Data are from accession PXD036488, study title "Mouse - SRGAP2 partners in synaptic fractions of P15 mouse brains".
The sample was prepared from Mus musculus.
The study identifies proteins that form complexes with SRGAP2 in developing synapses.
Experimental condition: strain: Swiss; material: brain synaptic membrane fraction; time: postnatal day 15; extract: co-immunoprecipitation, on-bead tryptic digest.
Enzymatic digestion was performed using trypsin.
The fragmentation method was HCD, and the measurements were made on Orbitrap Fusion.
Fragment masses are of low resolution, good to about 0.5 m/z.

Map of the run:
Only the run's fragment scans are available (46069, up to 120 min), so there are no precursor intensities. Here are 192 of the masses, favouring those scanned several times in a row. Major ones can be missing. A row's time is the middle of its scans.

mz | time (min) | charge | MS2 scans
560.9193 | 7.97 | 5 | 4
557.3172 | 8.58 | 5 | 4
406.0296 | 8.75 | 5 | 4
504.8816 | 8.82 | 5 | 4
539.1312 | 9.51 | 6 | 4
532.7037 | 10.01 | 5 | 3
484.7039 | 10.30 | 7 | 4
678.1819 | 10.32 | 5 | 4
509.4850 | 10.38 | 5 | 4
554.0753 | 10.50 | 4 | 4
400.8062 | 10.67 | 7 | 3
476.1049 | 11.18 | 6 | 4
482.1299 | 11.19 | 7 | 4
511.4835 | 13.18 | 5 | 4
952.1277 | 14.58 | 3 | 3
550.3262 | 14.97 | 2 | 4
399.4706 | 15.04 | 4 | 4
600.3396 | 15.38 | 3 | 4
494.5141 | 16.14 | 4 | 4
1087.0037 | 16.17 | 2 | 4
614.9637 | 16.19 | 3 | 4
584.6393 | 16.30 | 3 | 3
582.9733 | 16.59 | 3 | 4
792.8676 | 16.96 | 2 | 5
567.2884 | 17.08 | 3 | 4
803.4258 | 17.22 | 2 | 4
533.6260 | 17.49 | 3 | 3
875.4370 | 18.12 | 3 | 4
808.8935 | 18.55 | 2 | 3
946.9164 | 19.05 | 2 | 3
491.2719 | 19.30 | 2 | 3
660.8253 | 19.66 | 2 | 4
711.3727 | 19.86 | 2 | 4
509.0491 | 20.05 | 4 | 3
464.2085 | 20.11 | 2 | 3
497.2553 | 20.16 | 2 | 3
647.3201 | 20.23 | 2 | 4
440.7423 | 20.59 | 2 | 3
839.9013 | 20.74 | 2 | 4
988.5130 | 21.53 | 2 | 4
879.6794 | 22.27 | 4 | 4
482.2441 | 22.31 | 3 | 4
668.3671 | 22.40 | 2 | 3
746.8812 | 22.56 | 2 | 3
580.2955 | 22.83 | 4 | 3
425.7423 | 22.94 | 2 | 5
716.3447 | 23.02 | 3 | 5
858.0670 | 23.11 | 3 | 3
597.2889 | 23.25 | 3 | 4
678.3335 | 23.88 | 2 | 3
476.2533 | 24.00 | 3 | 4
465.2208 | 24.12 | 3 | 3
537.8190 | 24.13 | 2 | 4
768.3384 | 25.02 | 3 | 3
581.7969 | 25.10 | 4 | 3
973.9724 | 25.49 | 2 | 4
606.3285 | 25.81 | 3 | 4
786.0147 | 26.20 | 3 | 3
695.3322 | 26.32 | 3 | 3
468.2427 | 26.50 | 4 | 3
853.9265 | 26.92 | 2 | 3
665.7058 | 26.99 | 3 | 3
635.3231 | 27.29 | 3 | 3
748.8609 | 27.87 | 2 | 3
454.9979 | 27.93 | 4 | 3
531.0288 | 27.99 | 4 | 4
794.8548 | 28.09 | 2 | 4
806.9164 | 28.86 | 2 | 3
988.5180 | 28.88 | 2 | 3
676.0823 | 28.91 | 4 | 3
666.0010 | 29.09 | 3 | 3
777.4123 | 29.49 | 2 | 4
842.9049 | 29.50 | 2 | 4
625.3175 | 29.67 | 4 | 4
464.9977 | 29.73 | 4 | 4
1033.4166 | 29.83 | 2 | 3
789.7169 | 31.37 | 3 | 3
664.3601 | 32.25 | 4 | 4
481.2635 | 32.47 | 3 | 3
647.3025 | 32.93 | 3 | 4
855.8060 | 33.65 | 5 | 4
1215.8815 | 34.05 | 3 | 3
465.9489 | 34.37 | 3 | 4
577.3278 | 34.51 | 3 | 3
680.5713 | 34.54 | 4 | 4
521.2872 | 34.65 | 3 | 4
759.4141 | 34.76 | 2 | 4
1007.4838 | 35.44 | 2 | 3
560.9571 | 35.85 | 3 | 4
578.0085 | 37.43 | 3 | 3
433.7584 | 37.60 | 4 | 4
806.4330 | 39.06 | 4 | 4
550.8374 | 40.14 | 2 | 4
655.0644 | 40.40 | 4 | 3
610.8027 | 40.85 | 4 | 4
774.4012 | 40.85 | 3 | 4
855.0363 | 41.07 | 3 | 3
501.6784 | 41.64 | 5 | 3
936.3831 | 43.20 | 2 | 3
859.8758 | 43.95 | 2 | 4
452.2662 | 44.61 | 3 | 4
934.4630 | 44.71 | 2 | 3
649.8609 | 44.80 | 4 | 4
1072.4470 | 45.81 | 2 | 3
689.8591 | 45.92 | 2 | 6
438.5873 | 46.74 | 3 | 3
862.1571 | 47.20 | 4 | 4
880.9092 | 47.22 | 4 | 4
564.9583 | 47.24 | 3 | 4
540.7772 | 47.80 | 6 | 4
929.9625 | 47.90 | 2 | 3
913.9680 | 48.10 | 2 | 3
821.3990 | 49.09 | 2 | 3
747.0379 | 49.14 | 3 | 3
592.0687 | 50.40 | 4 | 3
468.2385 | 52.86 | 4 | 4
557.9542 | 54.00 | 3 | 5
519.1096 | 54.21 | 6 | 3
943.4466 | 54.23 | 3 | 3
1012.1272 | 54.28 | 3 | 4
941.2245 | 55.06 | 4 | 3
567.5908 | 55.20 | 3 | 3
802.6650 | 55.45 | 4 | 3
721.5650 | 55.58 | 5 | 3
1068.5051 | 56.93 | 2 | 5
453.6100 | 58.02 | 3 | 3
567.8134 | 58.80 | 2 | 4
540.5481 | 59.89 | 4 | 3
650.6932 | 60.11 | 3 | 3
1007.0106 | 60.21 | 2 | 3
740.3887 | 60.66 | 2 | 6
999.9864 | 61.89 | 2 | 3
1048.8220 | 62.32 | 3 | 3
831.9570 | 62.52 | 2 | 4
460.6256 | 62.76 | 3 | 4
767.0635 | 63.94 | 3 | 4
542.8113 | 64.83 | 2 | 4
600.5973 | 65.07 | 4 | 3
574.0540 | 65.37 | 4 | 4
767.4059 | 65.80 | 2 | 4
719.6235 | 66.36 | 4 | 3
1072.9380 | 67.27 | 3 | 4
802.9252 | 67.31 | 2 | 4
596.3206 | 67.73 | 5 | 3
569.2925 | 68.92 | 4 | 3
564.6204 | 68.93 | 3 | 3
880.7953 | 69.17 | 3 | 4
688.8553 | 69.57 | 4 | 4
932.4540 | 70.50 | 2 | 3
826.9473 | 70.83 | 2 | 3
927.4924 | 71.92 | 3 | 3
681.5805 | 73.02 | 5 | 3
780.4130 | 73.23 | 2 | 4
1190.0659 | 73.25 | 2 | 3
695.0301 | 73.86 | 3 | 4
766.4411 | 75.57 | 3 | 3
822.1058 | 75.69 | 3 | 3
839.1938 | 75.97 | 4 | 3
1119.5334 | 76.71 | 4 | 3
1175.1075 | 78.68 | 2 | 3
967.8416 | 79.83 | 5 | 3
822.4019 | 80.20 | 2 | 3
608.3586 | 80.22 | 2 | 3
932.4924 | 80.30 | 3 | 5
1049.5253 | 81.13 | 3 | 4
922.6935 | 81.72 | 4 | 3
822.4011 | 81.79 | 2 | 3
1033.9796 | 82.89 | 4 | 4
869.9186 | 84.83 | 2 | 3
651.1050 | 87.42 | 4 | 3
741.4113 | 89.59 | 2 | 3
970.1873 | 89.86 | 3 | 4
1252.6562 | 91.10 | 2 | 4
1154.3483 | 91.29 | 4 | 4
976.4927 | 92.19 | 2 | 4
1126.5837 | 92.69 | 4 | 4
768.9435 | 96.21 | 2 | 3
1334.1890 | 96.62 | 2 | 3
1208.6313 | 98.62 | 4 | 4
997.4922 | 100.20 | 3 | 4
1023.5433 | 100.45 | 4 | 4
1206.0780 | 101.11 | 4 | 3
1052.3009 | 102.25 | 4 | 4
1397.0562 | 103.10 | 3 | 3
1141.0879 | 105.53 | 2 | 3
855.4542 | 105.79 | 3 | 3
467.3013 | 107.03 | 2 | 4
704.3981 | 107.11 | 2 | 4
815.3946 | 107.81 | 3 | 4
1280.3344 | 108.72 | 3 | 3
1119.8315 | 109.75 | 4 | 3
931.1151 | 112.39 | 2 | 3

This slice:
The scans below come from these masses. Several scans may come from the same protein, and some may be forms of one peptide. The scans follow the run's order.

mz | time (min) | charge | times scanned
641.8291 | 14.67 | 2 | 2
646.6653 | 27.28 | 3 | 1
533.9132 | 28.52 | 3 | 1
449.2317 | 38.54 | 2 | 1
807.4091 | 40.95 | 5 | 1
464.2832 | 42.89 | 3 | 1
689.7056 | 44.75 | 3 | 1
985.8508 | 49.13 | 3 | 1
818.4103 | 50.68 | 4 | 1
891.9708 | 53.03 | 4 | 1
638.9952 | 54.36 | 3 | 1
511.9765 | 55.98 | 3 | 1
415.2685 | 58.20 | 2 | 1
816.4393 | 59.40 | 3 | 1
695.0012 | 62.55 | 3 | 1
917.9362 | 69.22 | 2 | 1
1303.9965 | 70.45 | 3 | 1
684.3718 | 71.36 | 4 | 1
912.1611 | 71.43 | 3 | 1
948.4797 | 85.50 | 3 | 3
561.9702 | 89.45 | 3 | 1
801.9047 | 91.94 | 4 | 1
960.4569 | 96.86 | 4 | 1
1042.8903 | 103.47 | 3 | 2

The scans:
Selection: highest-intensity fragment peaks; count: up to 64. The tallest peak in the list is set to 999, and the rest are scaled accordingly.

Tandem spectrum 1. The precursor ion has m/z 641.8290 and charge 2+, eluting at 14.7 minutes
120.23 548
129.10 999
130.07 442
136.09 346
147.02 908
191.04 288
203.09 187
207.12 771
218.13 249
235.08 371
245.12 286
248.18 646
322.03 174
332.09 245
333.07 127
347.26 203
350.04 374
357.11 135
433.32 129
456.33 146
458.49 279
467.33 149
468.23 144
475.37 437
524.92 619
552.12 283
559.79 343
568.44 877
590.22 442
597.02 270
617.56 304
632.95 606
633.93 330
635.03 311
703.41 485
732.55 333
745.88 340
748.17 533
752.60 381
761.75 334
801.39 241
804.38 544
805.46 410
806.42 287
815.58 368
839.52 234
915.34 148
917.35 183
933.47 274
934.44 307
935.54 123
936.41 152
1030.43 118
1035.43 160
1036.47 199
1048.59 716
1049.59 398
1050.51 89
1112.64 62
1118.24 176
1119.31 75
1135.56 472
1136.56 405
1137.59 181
Annotated peaks: y(1) +K = 147.02, y(2) +T = 248.18, y(3) +V = 347.26, y(4) +K = 475.37, y(5) +D = 590.22, y(6) +L = 703.41, y(7) +T = 804.38, y(8) +E = 933.47, y(8)(2+) = 467.33, y(9) +D = 1048.59, y(9)(2+) = 524.92, y(10) +S = 1135.56, y(10)(2+) = 568.44, b(2) +FS = 235.08, b(3) +D = 350.04, b(8) = 936.41, b(9) +V = 1035.43, y(1)-18 = 129.10, y(9)-18 = 1030.43, b(3)-18 = 332.09, a(2) = 207.12, a(3) = 322.03, p-18(2+) = 632.95, y(9) M+1 = 1049.59
Peptide candidates:
1) FSDETLDKVTK, confident, 99%

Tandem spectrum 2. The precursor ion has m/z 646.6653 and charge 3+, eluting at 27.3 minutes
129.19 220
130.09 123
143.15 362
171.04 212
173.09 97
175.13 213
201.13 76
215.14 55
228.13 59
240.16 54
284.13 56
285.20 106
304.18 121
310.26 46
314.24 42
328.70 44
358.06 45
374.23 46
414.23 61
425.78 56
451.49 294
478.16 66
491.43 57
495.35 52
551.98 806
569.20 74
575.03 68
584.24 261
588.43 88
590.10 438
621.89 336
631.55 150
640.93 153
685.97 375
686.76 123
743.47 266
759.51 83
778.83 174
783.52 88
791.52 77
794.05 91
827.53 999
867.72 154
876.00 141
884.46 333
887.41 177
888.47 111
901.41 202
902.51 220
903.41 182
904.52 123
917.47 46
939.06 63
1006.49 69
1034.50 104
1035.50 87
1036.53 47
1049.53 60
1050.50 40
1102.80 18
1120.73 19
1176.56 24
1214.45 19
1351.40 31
Annotated peaks: y(1) +R = 175.13, y(2) +E = 304.18, y(10)(2+) = 621.89, y(11)(2+) +K = 685.97, y(12)(2+) +D = 743.47, y(13)(2+) +A = 778.83, y(14)(2+) +P = 827.53, y(14)(3+) = 551.98, y(15)(2+) +N = 884.46, y(15)(3+) = 590.10, b(2) +GI = 171.04, b(3) +N = 285.20, a(2) = 143.15, p-18(3+) = 640.93
Peptide candidates:
1) GINPADKPAWAREVEER, confident, 99%

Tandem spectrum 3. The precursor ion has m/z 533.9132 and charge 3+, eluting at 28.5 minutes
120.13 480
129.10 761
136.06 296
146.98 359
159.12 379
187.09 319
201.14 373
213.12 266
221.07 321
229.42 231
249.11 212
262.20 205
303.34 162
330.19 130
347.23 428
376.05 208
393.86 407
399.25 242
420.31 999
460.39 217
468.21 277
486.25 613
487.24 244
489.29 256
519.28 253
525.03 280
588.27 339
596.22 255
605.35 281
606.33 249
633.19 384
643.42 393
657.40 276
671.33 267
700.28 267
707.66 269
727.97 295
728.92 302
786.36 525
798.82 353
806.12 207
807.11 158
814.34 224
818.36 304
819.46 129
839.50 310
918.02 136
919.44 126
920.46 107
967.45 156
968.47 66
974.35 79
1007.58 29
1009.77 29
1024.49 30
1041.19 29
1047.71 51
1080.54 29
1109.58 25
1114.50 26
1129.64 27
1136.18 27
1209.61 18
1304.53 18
Annotated peaks: y(1) +K = 146.98, y(2) +D = 262.20, y(4) +QE = 519.28, b(6) = 671.33, b(11) = 1209.61, b(11)(2+) = 605.35, y(1)-18 = 129.10, b(11)-18(2+) = 596.22
Peptide candidates:
1) QEVAKDHGESQEDK, probable, 90%

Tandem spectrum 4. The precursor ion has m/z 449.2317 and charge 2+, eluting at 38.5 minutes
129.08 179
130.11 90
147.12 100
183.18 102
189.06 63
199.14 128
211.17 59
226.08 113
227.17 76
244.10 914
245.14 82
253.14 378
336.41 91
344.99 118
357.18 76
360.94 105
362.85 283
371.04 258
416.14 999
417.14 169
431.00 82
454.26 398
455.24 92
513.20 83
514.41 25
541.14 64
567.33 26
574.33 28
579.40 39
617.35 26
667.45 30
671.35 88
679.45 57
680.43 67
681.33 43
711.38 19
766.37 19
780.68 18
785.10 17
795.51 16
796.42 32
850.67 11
Annotated peaks: none
Peptide candidates: not identified

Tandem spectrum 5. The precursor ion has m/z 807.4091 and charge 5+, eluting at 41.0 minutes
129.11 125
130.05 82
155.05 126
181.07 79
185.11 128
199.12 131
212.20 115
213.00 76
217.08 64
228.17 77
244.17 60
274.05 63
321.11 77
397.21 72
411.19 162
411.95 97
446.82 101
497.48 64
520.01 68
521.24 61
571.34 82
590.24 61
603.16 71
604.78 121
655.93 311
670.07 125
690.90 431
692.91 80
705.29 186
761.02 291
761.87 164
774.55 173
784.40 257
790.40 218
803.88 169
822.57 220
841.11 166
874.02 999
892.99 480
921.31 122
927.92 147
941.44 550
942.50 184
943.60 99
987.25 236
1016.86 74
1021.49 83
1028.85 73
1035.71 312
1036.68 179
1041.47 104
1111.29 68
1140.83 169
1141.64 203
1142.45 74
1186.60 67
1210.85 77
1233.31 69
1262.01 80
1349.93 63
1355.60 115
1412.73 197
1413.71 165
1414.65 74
Annotated peaks: y(8)(2+) = 446.82, y(17)(2+) = 987.25, y(18)(2+) +P = 1035.71, y(21)(3+) +SPN = 790.40, y(22)(2+) +P = 1233.31, y(22)(3+) = 822.57, y(23)(2+) +G = 1262.01, y(24)(3+) +P = 874.02, y(25)(3+) +G = 892.99, b(2) +GA = 129.11, b(3) +V = 228.17, b(5) +IR = 497.48, b(9) = 941.44, b(10)(2+) +P = 520.01, b(13) +TSE = 1355.60, b(14) +G = 1412.73, b(27)(3+) = 927.92, b(9) M+1 = 942.50, b(14) M+1 = 1413.71
Peptide candidates:
1) GAVIRQNSDPTSEGPGPSPNPPSWVRPDNEAPPKVPQR at M+2, likely, 80%
2) GAVIRQNSDPTSEGPGPSPN[Deamidated]PPSWVRPDNEAPPKVPQR at M+1, unlikely, 5%
3) none of these, unlikely, 15%

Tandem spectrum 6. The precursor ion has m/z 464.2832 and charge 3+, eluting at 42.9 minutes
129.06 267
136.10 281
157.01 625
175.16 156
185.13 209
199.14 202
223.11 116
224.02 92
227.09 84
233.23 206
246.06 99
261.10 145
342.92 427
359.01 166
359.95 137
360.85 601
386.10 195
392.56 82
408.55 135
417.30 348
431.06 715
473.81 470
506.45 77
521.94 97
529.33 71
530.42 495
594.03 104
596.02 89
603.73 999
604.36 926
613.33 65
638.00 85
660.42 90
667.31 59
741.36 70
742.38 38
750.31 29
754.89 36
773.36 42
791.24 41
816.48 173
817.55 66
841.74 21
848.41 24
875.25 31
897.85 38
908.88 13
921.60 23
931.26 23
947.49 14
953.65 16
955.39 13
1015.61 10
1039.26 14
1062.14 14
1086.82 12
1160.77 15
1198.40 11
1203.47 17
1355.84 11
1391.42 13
Annotated peaks: y(1) +R = 175.16, y(7)(2+) = 417.30, y(8)(2+) +I = 473.81, y(9)(2+) +L = 530.42, y(10)(2+) +F = 603.73, y(11)(2+) +L = 660.42, b(2) +AL = 185.13, b(4)(2+) +FL = 223.11, y(7)-17 = 816.48, a(2) or y(1)-18 = 157.01, y(7)-17 M+1 = 817.55
Peptide candidates:
1) ALFLIPRNPPPR, confident, 99%

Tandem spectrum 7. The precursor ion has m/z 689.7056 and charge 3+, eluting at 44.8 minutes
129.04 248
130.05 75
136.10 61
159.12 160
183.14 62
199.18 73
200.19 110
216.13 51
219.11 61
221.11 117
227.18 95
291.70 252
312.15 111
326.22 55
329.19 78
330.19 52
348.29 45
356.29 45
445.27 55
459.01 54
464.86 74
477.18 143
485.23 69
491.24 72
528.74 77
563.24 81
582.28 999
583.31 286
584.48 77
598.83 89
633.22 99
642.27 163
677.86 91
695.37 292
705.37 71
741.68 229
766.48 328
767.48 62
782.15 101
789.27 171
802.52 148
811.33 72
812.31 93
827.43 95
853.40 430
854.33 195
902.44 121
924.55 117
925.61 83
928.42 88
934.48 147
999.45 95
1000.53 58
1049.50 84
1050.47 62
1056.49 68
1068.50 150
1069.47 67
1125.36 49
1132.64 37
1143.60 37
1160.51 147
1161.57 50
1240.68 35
Annotated peaks: y(3) +GPR = 329.19, y(5) +GV = 485.23, y(6) +P = 582.28, y(6)(2+) = 291.70, y(7) +L = 695.37, y(7)(2+) = 348.29, y(8) +A = 766.48, y(9) +S = 853.40, y(10) +A = 924.55, y(12) +GS = 1068.50, y(14) +TA = 1240.68, y(20)(2+) = 934.48, b(2) +KA = 200.19, b(8) = 827.43, b(9) +T = 928.42, b(9)(2+) = 464.86, b(10) +A = 999.45, b(11) +G = 1056.49, b(11)(2+) = 528.74, b(12) +S = 1143.60, y(3)-17 = 312.15, b(2)-17 = 183.14, b(12)-18(2+) = 563.24, b(13)-18(2+) = 598.83, b(14)-18(2+) = 642.27, b(18)-18(2+) = 811.33, a(4) = 326.22, y(15)(2+) or b(15)-18(2+) = 677.86, y(8) M+1 = 767.48, y(9) M+1 = 854.33, y(10) M+1 = 925.61, b(10) M+1 = 1000.53, y(12) M+1 = 1069.47
Peptide candidates:
1) KAPGTQMLTAGSASALPGVGPR, confident, 99%

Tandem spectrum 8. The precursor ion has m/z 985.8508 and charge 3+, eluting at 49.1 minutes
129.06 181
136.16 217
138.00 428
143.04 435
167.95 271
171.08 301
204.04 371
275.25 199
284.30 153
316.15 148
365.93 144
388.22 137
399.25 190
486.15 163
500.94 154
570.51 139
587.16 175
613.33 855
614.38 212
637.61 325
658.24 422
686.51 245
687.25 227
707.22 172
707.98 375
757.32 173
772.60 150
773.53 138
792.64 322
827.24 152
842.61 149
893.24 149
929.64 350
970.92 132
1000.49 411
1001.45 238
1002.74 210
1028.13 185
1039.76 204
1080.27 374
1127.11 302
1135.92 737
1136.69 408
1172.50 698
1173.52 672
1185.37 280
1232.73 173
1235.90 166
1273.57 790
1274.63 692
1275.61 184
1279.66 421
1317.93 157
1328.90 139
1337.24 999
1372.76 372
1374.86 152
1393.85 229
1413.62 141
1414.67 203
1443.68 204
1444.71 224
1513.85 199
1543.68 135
Annotated peaks: y(2) +KK = 275.25, y(2)(2+) = 138.00, y(3) +L = 388.22, y(6) +GPA = 613.33, y(10) = 1000.49, y(10)(2+) = 500.94, y(12) +GD = 1172.50, y(13) +T = 1273.57, y(14) +V = 1372.76, y(14)(2+) = 687.25, y(15) +A = 1443.68, y(22)(2+) = 1135.92, y(23)(2+) +V = 1185.37, y(24)(2+) +T = 1235.90, y(25)(2+) +S = 1279.66, b(2) +GI = 171.08, b(3) +I = 284.30, b(4) +D = 399.25, b(5) +S = 486.15, b(6) +T = 587.16, b(13) = 1413.62, b(13)(2+) = 707.22, b(15)(2+) +VA = 792.64, y(1)-18 = 129.06, a(2) = 143.04, b(12)(2+) or a(7) = 658.24, b(14)(2+) or y(22)(3+) = 757.32, y(6) M+1 = 614.38, y(10) M+1 = 1001.45, y(13) M+1 = 1274.63, y(15) M+1 = 1444.71
Peptide candidates:
1) GIIDSTVSEQRQVVAVTGDGTNDGPALKK, confident, 99%

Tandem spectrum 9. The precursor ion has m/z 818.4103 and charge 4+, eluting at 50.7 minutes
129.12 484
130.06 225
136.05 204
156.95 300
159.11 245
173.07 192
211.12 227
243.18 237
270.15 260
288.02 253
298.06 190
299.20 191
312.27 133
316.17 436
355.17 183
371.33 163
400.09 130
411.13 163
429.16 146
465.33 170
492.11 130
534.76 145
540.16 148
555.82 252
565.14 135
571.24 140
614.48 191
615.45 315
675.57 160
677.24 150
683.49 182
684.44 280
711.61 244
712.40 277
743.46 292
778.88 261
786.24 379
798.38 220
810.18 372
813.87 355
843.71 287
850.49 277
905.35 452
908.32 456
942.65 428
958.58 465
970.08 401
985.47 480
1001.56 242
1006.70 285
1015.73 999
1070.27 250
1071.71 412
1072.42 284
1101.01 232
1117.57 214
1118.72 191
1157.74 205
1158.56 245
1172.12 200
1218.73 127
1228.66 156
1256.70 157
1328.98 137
Annotated peaks: y(5) = 615.45, y(6) +Q = 743.46, y(12)(2+) = 683.49, y(15)(2+) +NYG = 850.49, y(16)(2+) +D = 908.32, y(17)(2+) +T = 958.58, y(18)(2+) +N = 1015.73, y(19)(2+) +L = 1072.42, y(24)(3+) = 905.35, b(2) +EW = 316.17, b(3) +I = 429.16, b(9)(2+) = 565.14, b(13)(2+) = 786.24, b(23)(2+) = 1328.98, y(1)-18 = 129.12, y(18)-18(2+) = 1006.70, b(2)-18 = 298.06, b(6)-17 = 798.38, a(2) = 288.02, b(7)(2+) or y(8)(2+) = 465.33, b(14)(2+) or b(22)(3+) = 843.71, y(11) or y(22)(2+) = 1228.66, imm. Y = 136.05, imm. W = 159.11
Peptide candidates:
1) EWIEEKNQALNTDNYGHDLASVQALQRK, confident, 99%

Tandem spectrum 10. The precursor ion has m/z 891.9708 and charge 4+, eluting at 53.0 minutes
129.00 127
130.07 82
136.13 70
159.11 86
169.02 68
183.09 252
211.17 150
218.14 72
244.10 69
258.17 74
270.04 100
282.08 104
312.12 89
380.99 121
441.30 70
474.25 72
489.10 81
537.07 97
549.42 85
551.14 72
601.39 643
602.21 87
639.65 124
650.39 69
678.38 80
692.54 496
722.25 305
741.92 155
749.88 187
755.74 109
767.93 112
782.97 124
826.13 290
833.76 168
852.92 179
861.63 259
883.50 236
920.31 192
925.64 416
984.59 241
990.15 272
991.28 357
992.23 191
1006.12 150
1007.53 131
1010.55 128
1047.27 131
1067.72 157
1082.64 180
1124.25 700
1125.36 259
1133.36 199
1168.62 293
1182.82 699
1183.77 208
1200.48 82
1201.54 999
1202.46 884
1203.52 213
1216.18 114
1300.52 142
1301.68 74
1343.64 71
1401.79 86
Annotated peaks: y(2) +AK = 218.14, y(5) +EAA = 489.10, y(9) = 920.31, y(10) +A = 991.28, y(12) +PI = 1201.54, y(12)(2+) = 601.39, y(13) +V = 1300.52, y(14) +T = 1401.79, b(8) = 883.50, b(9) +T = 984.59, b(13)(2+) = 692.54, b(16)(2+) +PGL = 826.13, b(17)(2+) +A = 861.63, b(18)(2+) +Q = 925.64, b(19)(2+) +E = 990.15, b(20)(2+) +N = 1047.27, b(21)(3+) +A = 722.25, b(22)(2+) +T = 1133.36, b(22)(3+) = 755.74, b(23)(2+) +V = 1182.82, y(1)-18 = 129.00, b(3)-18 = 282.08, b(5)-18 = 551.14, b(22)-18(2+) = 1124.25, b(21)(2+) or y(22)-18(2+) = 1082.64, y(10) M+1 = 992.23, y(12) M+1 = 1202.46, y(13) M+1 = 1301.68
Peptide candidates:
1) IADRLRGTTSAQLPGLAQENATVPIASSQEEAAAK, probable, 90%

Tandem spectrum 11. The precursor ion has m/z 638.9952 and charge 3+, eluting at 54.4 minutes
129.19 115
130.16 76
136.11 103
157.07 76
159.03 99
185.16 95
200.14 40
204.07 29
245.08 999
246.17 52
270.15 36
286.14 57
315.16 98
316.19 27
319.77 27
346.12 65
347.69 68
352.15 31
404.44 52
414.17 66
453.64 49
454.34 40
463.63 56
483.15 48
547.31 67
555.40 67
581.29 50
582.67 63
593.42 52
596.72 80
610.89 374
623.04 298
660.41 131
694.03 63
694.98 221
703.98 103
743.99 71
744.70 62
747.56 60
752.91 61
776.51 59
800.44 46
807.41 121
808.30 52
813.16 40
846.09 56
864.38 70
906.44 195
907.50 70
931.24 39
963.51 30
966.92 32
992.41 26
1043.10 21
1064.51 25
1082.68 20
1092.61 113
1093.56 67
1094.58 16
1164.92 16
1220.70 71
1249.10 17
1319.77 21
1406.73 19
Annotated peaks: y(2) +PE = 245.08, y(3) +T = 346.12, b(5) = 581.29, b(6)(2+) +I = 347.69, b(7) +I = 807.41, b(7)(2+) = 404.44, b(8) +V = 906.44, b(8)(2+) = 453.64, b(9) +W = 1092.61, b(10) +Q = 1220.70, b(10)(2+) = 610.89, b(11) +V = 1319.77, b(11)(2+) = 660.41, b(12) +S = 1406.73, b(12)(2+) = 703.98, y(8)-17 = 992.41, b(12)-18(2+) = 694.98, imm. Y = 136.11, imm. W = 159.03, b(7) M+1 = 808.30, b(8) M+1 = 907.50, b(9) M+1 = 1093.56
Peptide candidates:
1) AERSHIIVWQVSYTPE, confident, 99%

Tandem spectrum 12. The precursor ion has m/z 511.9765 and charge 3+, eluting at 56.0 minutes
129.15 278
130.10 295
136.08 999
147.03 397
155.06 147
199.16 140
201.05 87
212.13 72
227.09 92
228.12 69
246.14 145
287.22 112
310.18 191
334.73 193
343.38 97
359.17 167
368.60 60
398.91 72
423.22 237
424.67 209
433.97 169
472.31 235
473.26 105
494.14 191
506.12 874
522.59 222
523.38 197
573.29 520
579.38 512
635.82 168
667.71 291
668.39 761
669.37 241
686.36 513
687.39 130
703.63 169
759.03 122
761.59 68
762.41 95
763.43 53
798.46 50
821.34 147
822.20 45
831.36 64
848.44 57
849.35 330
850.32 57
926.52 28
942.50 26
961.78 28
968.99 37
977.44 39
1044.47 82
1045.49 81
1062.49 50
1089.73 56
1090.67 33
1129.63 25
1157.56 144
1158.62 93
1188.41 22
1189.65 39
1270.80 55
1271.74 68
Annotated peaks: y(1) +K = 147.03, y(2) +V = 246.14, y(3) +L = 359.17, y(4) +L = 472.31, y(6) +PV = 668.39, y(6)(2+) = 334.73, y(7) +Y = 831.36, y(11)(2+) = 667.71, y(12)(2+) +A = 703.63, b(9) = 1062.49, y(1)-17 = 130.10, b(5)-17 = 573.29, b(7)-18 = 848.44, b(7)-18(2+) = 424.67, b(9)-18 = 1044.47, b(10)-18 = 1157.56, b(10)-18(2+) = 579.38, b(11)-17 = 1271.74, b(11)-18(2+) = 635.82, p-18(3+) = 506.12, imm. Y = 136.08, y(6) M+1 = 669.37, b(10)-18 M+1 = 1158.62
Peptide candidates:
1) QAYARLYPVLLVK, confident, 99%

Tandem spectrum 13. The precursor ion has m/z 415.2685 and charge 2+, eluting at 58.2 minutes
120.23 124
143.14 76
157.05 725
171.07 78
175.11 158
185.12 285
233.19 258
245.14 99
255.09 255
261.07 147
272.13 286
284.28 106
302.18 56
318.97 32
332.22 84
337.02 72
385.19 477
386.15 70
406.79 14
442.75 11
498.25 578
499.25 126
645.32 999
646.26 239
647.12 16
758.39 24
Annotated peaks: y(1) +R = 175.11, y(2) +P = 272.13, y(3) +I = 385.19, y(4) +L = 498.25, y(5) +F = 645.32, y(6) +L = 758.39, b(2) +AL = 185.12, b(3) +F = 332.22, y(2)-17 = 255.09, a(2) = 157.05, y(3) M+1 = 386.15, y(4) M+1 = 499.25, y(5) M+1 = 646.26
Peptide candidates:
1) ALFLIPR, confident, 99%

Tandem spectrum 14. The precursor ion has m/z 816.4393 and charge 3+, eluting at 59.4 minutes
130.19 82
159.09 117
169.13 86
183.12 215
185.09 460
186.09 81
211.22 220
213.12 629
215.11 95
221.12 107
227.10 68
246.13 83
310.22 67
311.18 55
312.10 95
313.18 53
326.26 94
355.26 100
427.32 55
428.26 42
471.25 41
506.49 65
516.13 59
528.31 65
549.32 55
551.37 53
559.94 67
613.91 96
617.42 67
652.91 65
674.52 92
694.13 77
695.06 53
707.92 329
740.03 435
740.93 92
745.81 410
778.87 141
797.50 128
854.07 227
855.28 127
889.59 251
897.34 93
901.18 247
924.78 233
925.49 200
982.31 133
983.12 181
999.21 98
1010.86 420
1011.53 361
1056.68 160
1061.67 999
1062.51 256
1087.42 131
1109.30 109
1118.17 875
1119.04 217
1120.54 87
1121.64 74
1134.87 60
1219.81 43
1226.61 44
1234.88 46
Annotated peaks: y(2) +AR = 246.13, y(11) = 1226.61, y(11)(2+) = 613.91, y(13)(2+) +HD = 740.03, y(14)(2+) +D = 797.50, y(15)(2+) +L = 854.07, y(16)(2+) +A = 889.59, y(17)(2+) +A = 925.49, y(18)(2+) +D = 982.31, y(19)(2+) +G = 1010.86, y(19)(3+) = 674.52, y(20)(2+) +T = 1061.67, y(21)(2+) +I = 1118.17, y(21)(3+) = 745.81, y(22)(3+) +V = 778.87, b(2) +IV = 213.12, b(3) +I = 326.26, b(4) +T = 427.32, y(21)-18(2+) = 1109.30, a(2) = 185.09
Peptide candidates:
1) IVITGDAALDHDQALAQAIREAR, confident, 99%

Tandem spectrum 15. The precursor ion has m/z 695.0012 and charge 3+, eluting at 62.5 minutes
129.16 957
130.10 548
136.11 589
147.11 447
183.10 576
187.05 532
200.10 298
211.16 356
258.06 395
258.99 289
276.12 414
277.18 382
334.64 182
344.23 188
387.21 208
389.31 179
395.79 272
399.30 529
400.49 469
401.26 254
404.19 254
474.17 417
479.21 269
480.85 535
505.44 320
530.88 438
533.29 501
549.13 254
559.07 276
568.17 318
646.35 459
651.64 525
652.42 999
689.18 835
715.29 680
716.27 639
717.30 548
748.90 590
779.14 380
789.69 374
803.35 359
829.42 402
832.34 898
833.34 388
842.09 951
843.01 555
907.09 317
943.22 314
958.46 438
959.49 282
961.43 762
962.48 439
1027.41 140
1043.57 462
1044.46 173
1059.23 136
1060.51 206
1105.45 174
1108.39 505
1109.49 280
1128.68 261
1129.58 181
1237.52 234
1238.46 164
Annotated peaks: y(1) +K = 147.11, y(2) +E = 276.12, y(3) +Q = 404.19, y(4) +E = 533.29, y(5) +L = 646.35, y(7) +DA = 832.34, y(8) +E = 961.43, y(9) +F = 1108.39, y(10) +E = 1237.52, y(16)(3+) = 652.42, b(2) +QA = 200.10, y(3)-17 = 387.21, b(2)-17 = 183.10, b(6)-18 = 715.29, b(7)-17 = 829.42, b(8)-18(2+) = 479.21, p-18(3+) = 689.18, y(7) M+1 = 833.34, y(8) M+1 = 962.48, y(9) M+1 = 1109.49, y(10) M+1 = 1238.46
Peptide candidates:
1) QAEEKFIEFEDALEQEK, confident, 99%

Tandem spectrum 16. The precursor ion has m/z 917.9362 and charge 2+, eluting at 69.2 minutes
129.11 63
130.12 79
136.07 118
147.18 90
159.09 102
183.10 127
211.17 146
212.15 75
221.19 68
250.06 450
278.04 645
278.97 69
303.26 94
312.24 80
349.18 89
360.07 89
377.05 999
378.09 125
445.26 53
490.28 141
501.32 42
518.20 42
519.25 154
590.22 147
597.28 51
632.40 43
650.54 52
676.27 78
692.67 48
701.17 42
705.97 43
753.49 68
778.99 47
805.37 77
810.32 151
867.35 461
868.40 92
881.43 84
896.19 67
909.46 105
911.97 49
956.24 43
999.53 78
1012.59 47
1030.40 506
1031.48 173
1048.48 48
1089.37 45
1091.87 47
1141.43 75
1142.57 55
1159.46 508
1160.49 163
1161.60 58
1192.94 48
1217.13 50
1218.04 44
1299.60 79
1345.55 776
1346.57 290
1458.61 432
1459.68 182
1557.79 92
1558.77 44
Annotated peaks: y(1) +K = 147.18, y(3) +GV = 303.26, y(5) +SE = 519.25, y(6) +A = 590.22, y(7) +Y = 753.49, y(8) +G = 810.32, y(9) +G = 867.35, y(10) +Y = 1030.40, y(11) +E = 1159.46, y(12) +W = 1345.55, y(13) +L = 1458.61, y(14) +V = 1557.79, b(2) +NY = 278.04, b(3) +V = 377.05, b(4) +L = 490.28, b(5) +W = 676.27, b(6) +E = 805.37, y(1)-18 = 129.11, y(1)-17 = 130.12, y(5)-18 = 501.32, y(11)-18 = 1141.43, b(3)-17 = 360.07, b(11)-17 = 1299.60, a(2) = 250.06, a(3) = 349.18, imm. Y = 136.07, imm. W = 159.09, b(3) M+1 = 378.09, y(9) M+1 = 868.40, y(10) M+1 = 1031.48, y(11)-18 M+1 = 1142.57, y(11) M+1 = 1160.49, y(12) M+1 = 1346.57, y(13) M+1 = 1459.68, y(14) M+1 = 1558.77
Peptide candidates:
1) NYVLWEYGGYASEGVK, confident, 99%

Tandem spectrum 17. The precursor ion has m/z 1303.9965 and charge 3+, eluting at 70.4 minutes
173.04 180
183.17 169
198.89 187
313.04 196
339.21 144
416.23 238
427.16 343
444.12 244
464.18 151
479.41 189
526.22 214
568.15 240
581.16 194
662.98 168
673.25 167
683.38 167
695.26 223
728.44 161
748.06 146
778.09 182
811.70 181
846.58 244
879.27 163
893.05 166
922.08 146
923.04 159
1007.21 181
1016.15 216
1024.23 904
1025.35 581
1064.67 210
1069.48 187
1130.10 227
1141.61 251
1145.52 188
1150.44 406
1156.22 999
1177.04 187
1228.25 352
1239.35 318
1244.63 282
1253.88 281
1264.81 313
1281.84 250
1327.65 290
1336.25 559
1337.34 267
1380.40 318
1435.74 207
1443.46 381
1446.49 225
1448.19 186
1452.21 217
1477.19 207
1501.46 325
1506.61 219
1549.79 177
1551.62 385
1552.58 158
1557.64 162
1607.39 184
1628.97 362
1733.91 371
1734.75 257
Annotated peaks: none
Peptide candidates: none found

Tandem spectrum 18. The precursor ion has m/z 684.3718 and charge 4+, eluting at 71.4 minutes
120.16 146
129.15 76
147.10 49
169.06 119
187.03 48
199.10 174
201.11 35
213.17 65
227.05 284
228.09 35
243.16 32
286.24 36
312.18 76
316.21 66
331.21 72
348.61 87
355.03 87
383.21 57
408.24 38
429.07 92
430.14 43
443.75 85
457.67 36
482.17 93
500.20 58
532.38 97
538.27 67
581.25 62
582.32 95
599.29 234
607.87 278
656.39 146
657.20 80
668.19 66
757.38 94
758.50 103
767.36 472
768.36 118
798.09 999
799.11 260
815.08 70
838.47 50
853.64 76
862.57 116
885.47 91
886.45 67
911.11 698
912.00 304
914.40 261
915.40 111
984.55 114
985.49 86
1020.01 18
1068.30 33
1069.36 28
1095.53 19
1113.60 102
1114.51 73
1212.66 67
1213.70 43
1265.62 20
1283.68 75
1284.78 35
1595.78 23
Annotated peaks: y(1) +K = 147.10, y(3) +LA = 331.21, y(6) +PLD = 656.39, y(7) +T = 757.38, y(8) +K = 885.47, y(8)(2+) = 443.75, y(9) +V = 984.55, y(10) +E = 1113.60, y(11) +V = 1212.66, y(12) +A = 1283.68, y(15)(2+) +PDV = 798.09, y(15)(3+) = 532.38, y(16)(2+) +E = 862.57, y(17)(2+) +P = 911.11, y(17)(3+) = 607.87, b(2) +NK = 243.16, b(4) +QE = 500.20, b(5) +V = 599.29, b(6)(2+) +P = 348.61, b(7) +A = 767.36, b(8) +F = 914.40, b(8)(2+) = 457.67, y(1)-18 = 129.15, y(2)-17 = 201.11, y(16)-18(2+) = 853.64, b(4)-18 = 482.17, b(5)-18 = 581.25, b(5)-17 = 582.32, imm. F = 120.16, y(6) M+1 = 657.20, b(7) M+1 = 768.36, b(8) M+1 = 915.40, y(9) M+1 = 985.49, y(10) M+1 = 1114.51, y(11) M+1 = 1213.70, y(12) M+1 = 1284.78
Peptide candidates:
1) NKQEVPAFPEPDVAVEVKTPLDLAK, confident, 99%

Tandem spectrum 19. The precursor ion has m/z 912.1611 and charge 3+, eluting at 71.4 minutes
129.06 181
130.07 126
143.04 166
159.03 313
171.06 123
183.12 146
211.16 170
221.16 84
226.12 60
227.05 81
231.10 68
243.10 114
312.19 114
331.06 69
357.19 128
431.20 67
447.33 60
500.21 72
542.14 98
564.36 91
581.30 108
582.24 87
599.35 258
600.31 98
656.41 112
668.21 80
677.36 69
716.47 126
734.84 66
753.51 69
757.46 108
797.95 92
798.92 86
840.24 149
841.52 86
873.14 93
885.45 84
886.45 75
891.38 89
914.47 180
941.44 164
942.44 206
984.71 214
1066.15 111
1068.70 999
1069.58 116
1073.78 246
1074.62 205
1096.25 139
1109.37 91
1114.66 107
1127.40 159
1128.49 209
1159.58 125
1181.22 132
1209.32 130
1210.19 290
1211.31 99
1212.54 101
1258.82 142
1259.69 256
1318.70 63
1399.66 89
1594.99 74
The same neutral mass as scan 18, at another charge and at about the same time. Shared peaks include that scan's b(5), b(8), y(3), y(6), y(7), y(8), y(11) and y(15)(2+).
Annotated peaks: y(3) +LAK = 331.06, y(6) +PLD = 656.41, y(7) +T = 757.46, y(8) +K = 885.45, y(11) +VEV = 1212.54, y(15) = 1594.99, y(15)(2+) = 797.95, y(20)(2+) = 1068.70, b(2) +NK = 243.10, b(4) +QE = 500.21, b(5) +V = 599.35, b(8) +PAF = 914.47, y(1)-18 = 129.06, y(21)-18(2+) = 1109.37, b(2)-17 = 226.12, b(5)-18 = 581.30, y(9) or y(18)(2+) = 984.71, b(5) M+1 = 600.31
Peptide candidates:
1) NKQEVPAFPEPDVAVEVKTPLDLAK, confident, 99%

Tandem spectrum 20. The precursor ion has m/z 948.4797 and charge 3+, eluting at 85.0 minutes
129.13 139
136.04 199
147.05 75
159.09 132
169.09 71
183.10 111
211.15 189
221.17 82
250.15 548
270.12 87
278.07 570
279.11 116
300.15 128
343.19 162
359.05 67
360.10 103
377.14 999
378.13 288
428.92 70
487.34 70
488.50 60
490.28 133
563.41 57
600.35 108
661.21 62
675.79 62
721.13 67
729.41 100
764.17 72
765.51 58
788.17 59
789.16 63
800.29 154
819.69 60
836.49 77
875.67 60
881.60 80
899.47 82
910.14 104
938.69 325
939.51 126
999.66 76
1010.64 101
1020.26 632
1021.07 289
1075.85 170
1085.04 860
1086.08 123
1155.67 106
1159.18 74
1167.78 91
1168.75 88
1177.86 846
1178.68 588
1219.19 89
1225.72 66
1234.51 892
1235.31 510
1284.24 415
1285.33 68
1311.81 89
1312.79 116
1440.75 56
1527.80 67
Compared with scan 16, the neutral mass is about 1008.56 Da heavier. The peaks in common include that scan's b(2), b(3), b(4) and y(1). Moved by the same mass: that scan's y(3) to 1311.81 (y(13) here), y(5) to 1527.80 (y(15) here).
Annotated peaks: y(1) +K = 147.05, y(3) +PV = 343.19, y(5) +GS = 487.34, y(6) +L = 600.35, y(7) +E = 729.41, y(9) +VA = 899.47, y(11) +KQ = 1155.67, y(13) +GV = 1311.81, y(14) +E = 1440.75, y(14)(2+) = 721.13, y(15) +S = 1527.80, y(18)(2+) +GYA = 910.14, y(19)(2+) +G = 938.69, y(20)(2+) +Y = 1020.26, y(21)(2+) +E = 1085.04, y(22)(2+) +W = 1177.86, y(23)(2+) +L = 1234.51, b(2) +NY = 278.07, b(3) +V = 377.14, b(4) +L = 490.28, y(1)-18 = 129.13, b(3)-18 = 359.05, b(3)-17 = 360.10, a(2) = 250.15, y(8) or y(16)(2+) = 800.29, imm. Y = 136.04, imm. W = 159.09, b(3) M+1 = 378.13
Peptide candidates:
1) NYVLWEYGGYASEGVKQVAELGSPVK, confident, 99%

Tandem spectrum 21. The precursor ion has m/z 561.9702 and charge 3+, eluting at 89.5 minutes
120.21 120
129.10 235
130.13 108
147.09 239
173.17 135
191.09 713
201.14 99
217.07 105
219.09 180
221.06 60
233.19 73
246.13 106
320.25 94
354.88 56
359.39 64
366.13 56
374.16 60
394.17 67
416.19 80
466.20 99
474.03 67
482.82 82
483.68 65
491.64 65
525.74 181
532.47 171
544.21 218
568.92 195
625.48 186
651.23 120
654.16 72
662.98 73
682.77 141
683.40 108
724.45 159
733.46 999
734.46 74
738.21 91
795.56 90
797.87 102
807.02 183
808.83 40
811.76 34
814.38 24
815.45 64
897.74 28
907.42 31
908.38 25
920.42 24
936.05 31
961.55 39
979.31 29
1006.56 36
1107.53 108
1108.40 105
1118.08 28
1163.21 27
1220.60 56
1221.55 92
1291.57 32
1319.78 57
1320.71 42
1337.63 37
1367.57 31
Annotated peaks: y(1) +K = 147.09, y(2) +V = 246.13, y(3) +L = 359.39, y(5) +YE = 651.23, y(9)(2+) = 568.92, y(10)(2+) +L = 625.48, y(11)(2+) +D = 682.77, y(12)(2+) +T = 733.46, y(13)(2+) +F = 807.02, b(2) +AF = 219.09, b(3) +T = 320.25, b(8) = 920.42, y(1)-18 = 129.10, y(12)-18(2+) = 724.45, y(13)-18(2+) = 797.87, b(2)-18 = 201.14, b(7)-18(2+) = 394.17, a(2) = 191.09, imm. F = 120.21
Peptide candidates:
1) AFTDLTRDIYELVK, confident, 99%

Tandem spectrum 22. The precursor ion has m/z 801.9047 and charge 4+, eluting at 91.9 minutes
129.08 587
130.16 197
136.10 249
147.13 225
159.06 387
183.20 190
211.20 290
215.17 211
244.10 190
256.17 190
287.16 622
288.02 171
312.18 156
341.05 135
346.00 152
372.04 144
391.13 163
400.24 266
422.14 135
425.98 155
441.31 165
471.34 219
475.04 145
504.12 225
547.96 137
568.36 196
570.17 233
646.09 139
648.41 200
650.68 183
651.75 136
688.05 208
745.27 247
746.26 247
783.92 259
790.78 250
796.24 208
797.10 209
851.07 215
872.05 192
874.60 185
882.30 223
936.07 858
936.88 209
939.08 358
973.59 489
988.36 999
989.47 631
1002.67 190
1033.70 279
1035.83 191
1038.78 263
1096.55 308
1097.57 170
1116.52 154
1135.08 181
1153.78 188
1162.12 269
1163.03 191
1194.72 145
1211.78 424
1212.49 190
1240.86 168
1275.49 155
Annotated peaks: y(1) +K = 147.13, y(3) +ML = 391.13, y(9) = 1116.52, y(11)(2+) +EE = 688.05, y(14)(2+) +DEE = 874.60, y(15)(2+) +E = 939.08, y(18)(2+) +DVT = 1096.55, y(19)(2+) +M = 1162.12, y(20)(2+) +V = 1211.78, y(21)(2+) +K = 1275.49, y(24)(3+) +AAI = 936.07, y(25)(3+) +L = 973.59, b(2) +TG = 159.06, b(3) +Q = 287.16, b(4) +L = 400.24, b(5) +A = 471.34, y(1)-18 = 129.08
Peptide candidates:
1) TGQLAAIKVMDVTEDEEEEIKQEINMLK, confident, 99%

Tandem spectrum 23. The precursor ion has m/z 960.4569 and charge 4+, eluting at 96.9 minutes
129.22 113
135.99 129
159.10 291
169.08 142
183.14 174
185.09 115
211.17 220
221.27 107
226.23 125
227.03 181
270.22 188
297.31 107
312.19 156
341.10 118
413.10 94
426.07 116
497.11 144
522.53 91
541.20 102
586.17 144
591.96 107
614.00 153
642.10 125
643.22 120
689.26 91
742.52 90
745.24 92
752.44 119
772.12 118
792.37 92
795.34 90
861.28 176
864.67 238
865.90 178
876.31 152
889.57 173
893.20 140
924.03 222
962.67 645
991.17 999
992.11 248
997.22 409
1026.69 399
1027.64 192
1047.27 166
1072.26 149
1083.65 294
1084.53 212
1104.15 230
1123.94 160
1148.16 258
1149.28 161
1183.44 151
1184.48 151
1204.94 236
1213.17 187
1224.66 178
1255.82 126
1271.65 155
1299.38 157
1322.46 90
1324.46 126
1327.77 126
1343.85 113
Annotated peaks: y(7) = 861.28, y(10) +YEA = 1224.66, y(16)(2+) = 962.67, y(17)(2+) +G = 991.17, y(18)(2+) +A = 1026.69, y(19)(2+) +N = 1083.65, y(20)(2+) +E = 1148.16, y(23)(2+) +DDE = 1327.77, b(5) = 426.07, b(6) +D = 541.20, b(10) = 997.22, b(11) +W = 1183.44, b(16)(2+) = 893.20, y(11)-17 = 1322.46, imm. Y = 135.99, imm. W = 159.10
Peptide candidates:
1) AGPEADKEQAWDDEENAGPVLQFDYEALANRLFK at M+2, probable, 85%
2) none of these, unlikely, 15%

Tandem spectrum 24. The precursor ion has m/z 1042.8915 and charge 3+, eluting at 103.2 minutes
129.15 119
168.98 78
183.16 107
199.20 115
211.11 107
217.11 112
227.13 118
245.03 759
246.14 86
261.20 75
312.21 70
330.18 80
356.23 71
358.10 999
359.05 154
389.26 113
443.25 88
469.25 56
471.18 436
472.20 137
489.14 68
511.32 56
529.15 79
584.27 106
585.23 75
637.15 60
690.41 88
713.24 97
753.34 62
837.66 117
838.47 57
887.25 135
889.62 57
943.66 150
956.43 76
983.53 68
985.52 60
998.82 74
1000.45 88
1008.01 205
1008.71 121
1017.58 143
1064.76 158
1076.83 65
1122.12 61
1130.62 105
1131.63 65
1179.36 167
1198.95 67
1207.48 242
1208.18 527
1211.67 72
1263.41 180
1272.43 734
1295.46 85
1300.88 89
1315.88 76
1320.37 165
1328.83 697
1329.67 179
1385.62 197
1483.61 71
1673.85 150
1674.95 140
Annotated peaks: y(2) +NK = 261.20, y(3) +K = 389.26, y(6) +TTV = 690.41, y(8) +QA = 889.62, y(9) +Q = 1017.58, y(10) +I = 1130.62, y(16) = 1673.85, y(16)(2+) = 837.66, y(17)(2+) +V = 887.25, y(18)(2+) +L = 943.66, y(19)(2+) +E = 1008.01, y(20)(2+) +I = 1064.76, y(21)(2+) +D = 1122.12, y(22)(2+) +N = 1179.36, y(23)(2+) +G = 1207.48, y(24)(2+) +E = 1272.43, y(25)(2+) +L = 1328.83, b(2) +DE = 245.03, b(3) +L = 358.10, b(4) +I = 471.18, b(5) +L = 584.27, b(6) +E = 713.24, y(9)-17 = 1000.45, b(7)-17 = 753.34, a(2) = 217.11, a(3) = 330.18, b(25)(2+) or y(25)-17(2+) = 1320.37, y(13) or y(26)(2+) = 1385.62, b(3) M+1 = 359.05, b(4) M+1 = 472.20, y(10) M+1 = 1131.63, y(16) M+1 = 1674.95
Peptide candidates:
1) DELILEGNDIELVSNSAALIQQATTVKNK, confident, 99%

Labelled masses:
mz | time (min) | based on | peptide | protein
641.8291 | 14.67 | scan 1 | FSDETLDKVTK | Spon1
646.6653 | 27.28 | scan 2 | GINPADKPAWAREVEER | Mink1
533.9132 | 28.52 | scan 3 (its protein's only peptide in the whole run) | QEVAKDHGESQEDK | Thumpd2 (rests on one peptide)
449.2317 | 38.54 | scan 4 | unknown | -
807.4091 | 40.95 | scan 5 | GAVIRQNSDPTSEGPGPSPNPPSWVRPDNEAPPKVPQR at M+2 (uncertain) | Mink1
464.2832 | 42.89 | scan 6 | ALFLIPRNPPPR | Mink1 (or a close relative)
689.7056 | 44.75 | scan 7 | KAPGTQMLTAGSASALPGVGPR | Osbpl7
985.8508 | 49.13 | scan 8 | GIIDSTVSEQRQVVAVTGDGTNDGPALKK | Atp2b1
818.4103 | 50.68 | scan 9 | EWIEEKNQALNTDNYGHDLASVQALQRK | Sptan1
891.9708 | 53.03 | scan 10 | IADRLRGTTSAQLPGLAQENATVPIASSQEEAAAK | Ppp1r21
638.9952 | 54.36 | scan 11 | AERSHIIVWQVSYTPE | Mapk8ip3
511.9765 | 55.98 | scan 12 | QAYARLYPVLLVK | Mrpl55
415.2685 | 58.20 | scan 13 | ALFLIPR | Mink1 (or a close relative)
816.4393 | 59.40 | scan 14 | IVITGDAALDHDQALAQAIREAR | Epb41l2
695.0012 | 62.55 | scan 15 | QAEEKFIEFEDALEQEK | Mapk8ip3
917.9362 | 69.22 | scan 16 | NYVLWEYGGYASEGVK | Spon1
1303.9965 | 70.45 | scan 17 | unknown | -
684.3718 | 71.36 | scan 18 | NKQEVPAFPEPDVAVEVKTPLDLAK | Trip4
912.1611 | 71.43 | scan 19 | NKQEVPAFPEPDVAVEVKTPLDLAK | Trip4
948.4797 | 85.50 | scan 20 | NYVLWEYGGYASEGVKQVAELGSPVK | Spon1
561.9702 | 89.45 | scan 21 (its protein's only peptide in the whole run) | AFTDLTRDIYELVK | Rab39b (rests on one peptide)
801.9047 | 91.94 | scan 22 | TGQLAAIKVMDVTEDEEEEIKQEINMLK | Mink1
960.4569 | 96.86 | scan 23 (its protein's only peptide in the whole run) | AGPEADKEQAWDDEENAGPVLQFDYEALANRLFK at M+2 | Rrp1 (rests on one peptide)
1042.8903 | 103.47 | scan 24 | DELILEGNDIELVSNSAALIQQATTVKNK | Rpl9

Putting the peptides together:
- Scans 1, 16 and 20: 3 peptides of Spondin-1 (Spon1, Q8VCC9). These scans cover residues 29-39 and 242-267 of its 807 residues.
- Scans 2, 5, 6, 13 and 22: 5 peptides of Misshapen-like kinase 1 (Mink1, Q9JM52). These scans cover residues 47-74, 241-252, 512-528 and 637-674 of its 1308 residues. 2 of the peptides could also come from a close relative.
- Scans 11 and 15: 2 peptides of C-Jun-amino-terminal kinase-interacting protein 3 (Mapk8ip3, Q9ESN9). These scans cover residues 103-119 and 1322-1337 of its 1337 residues.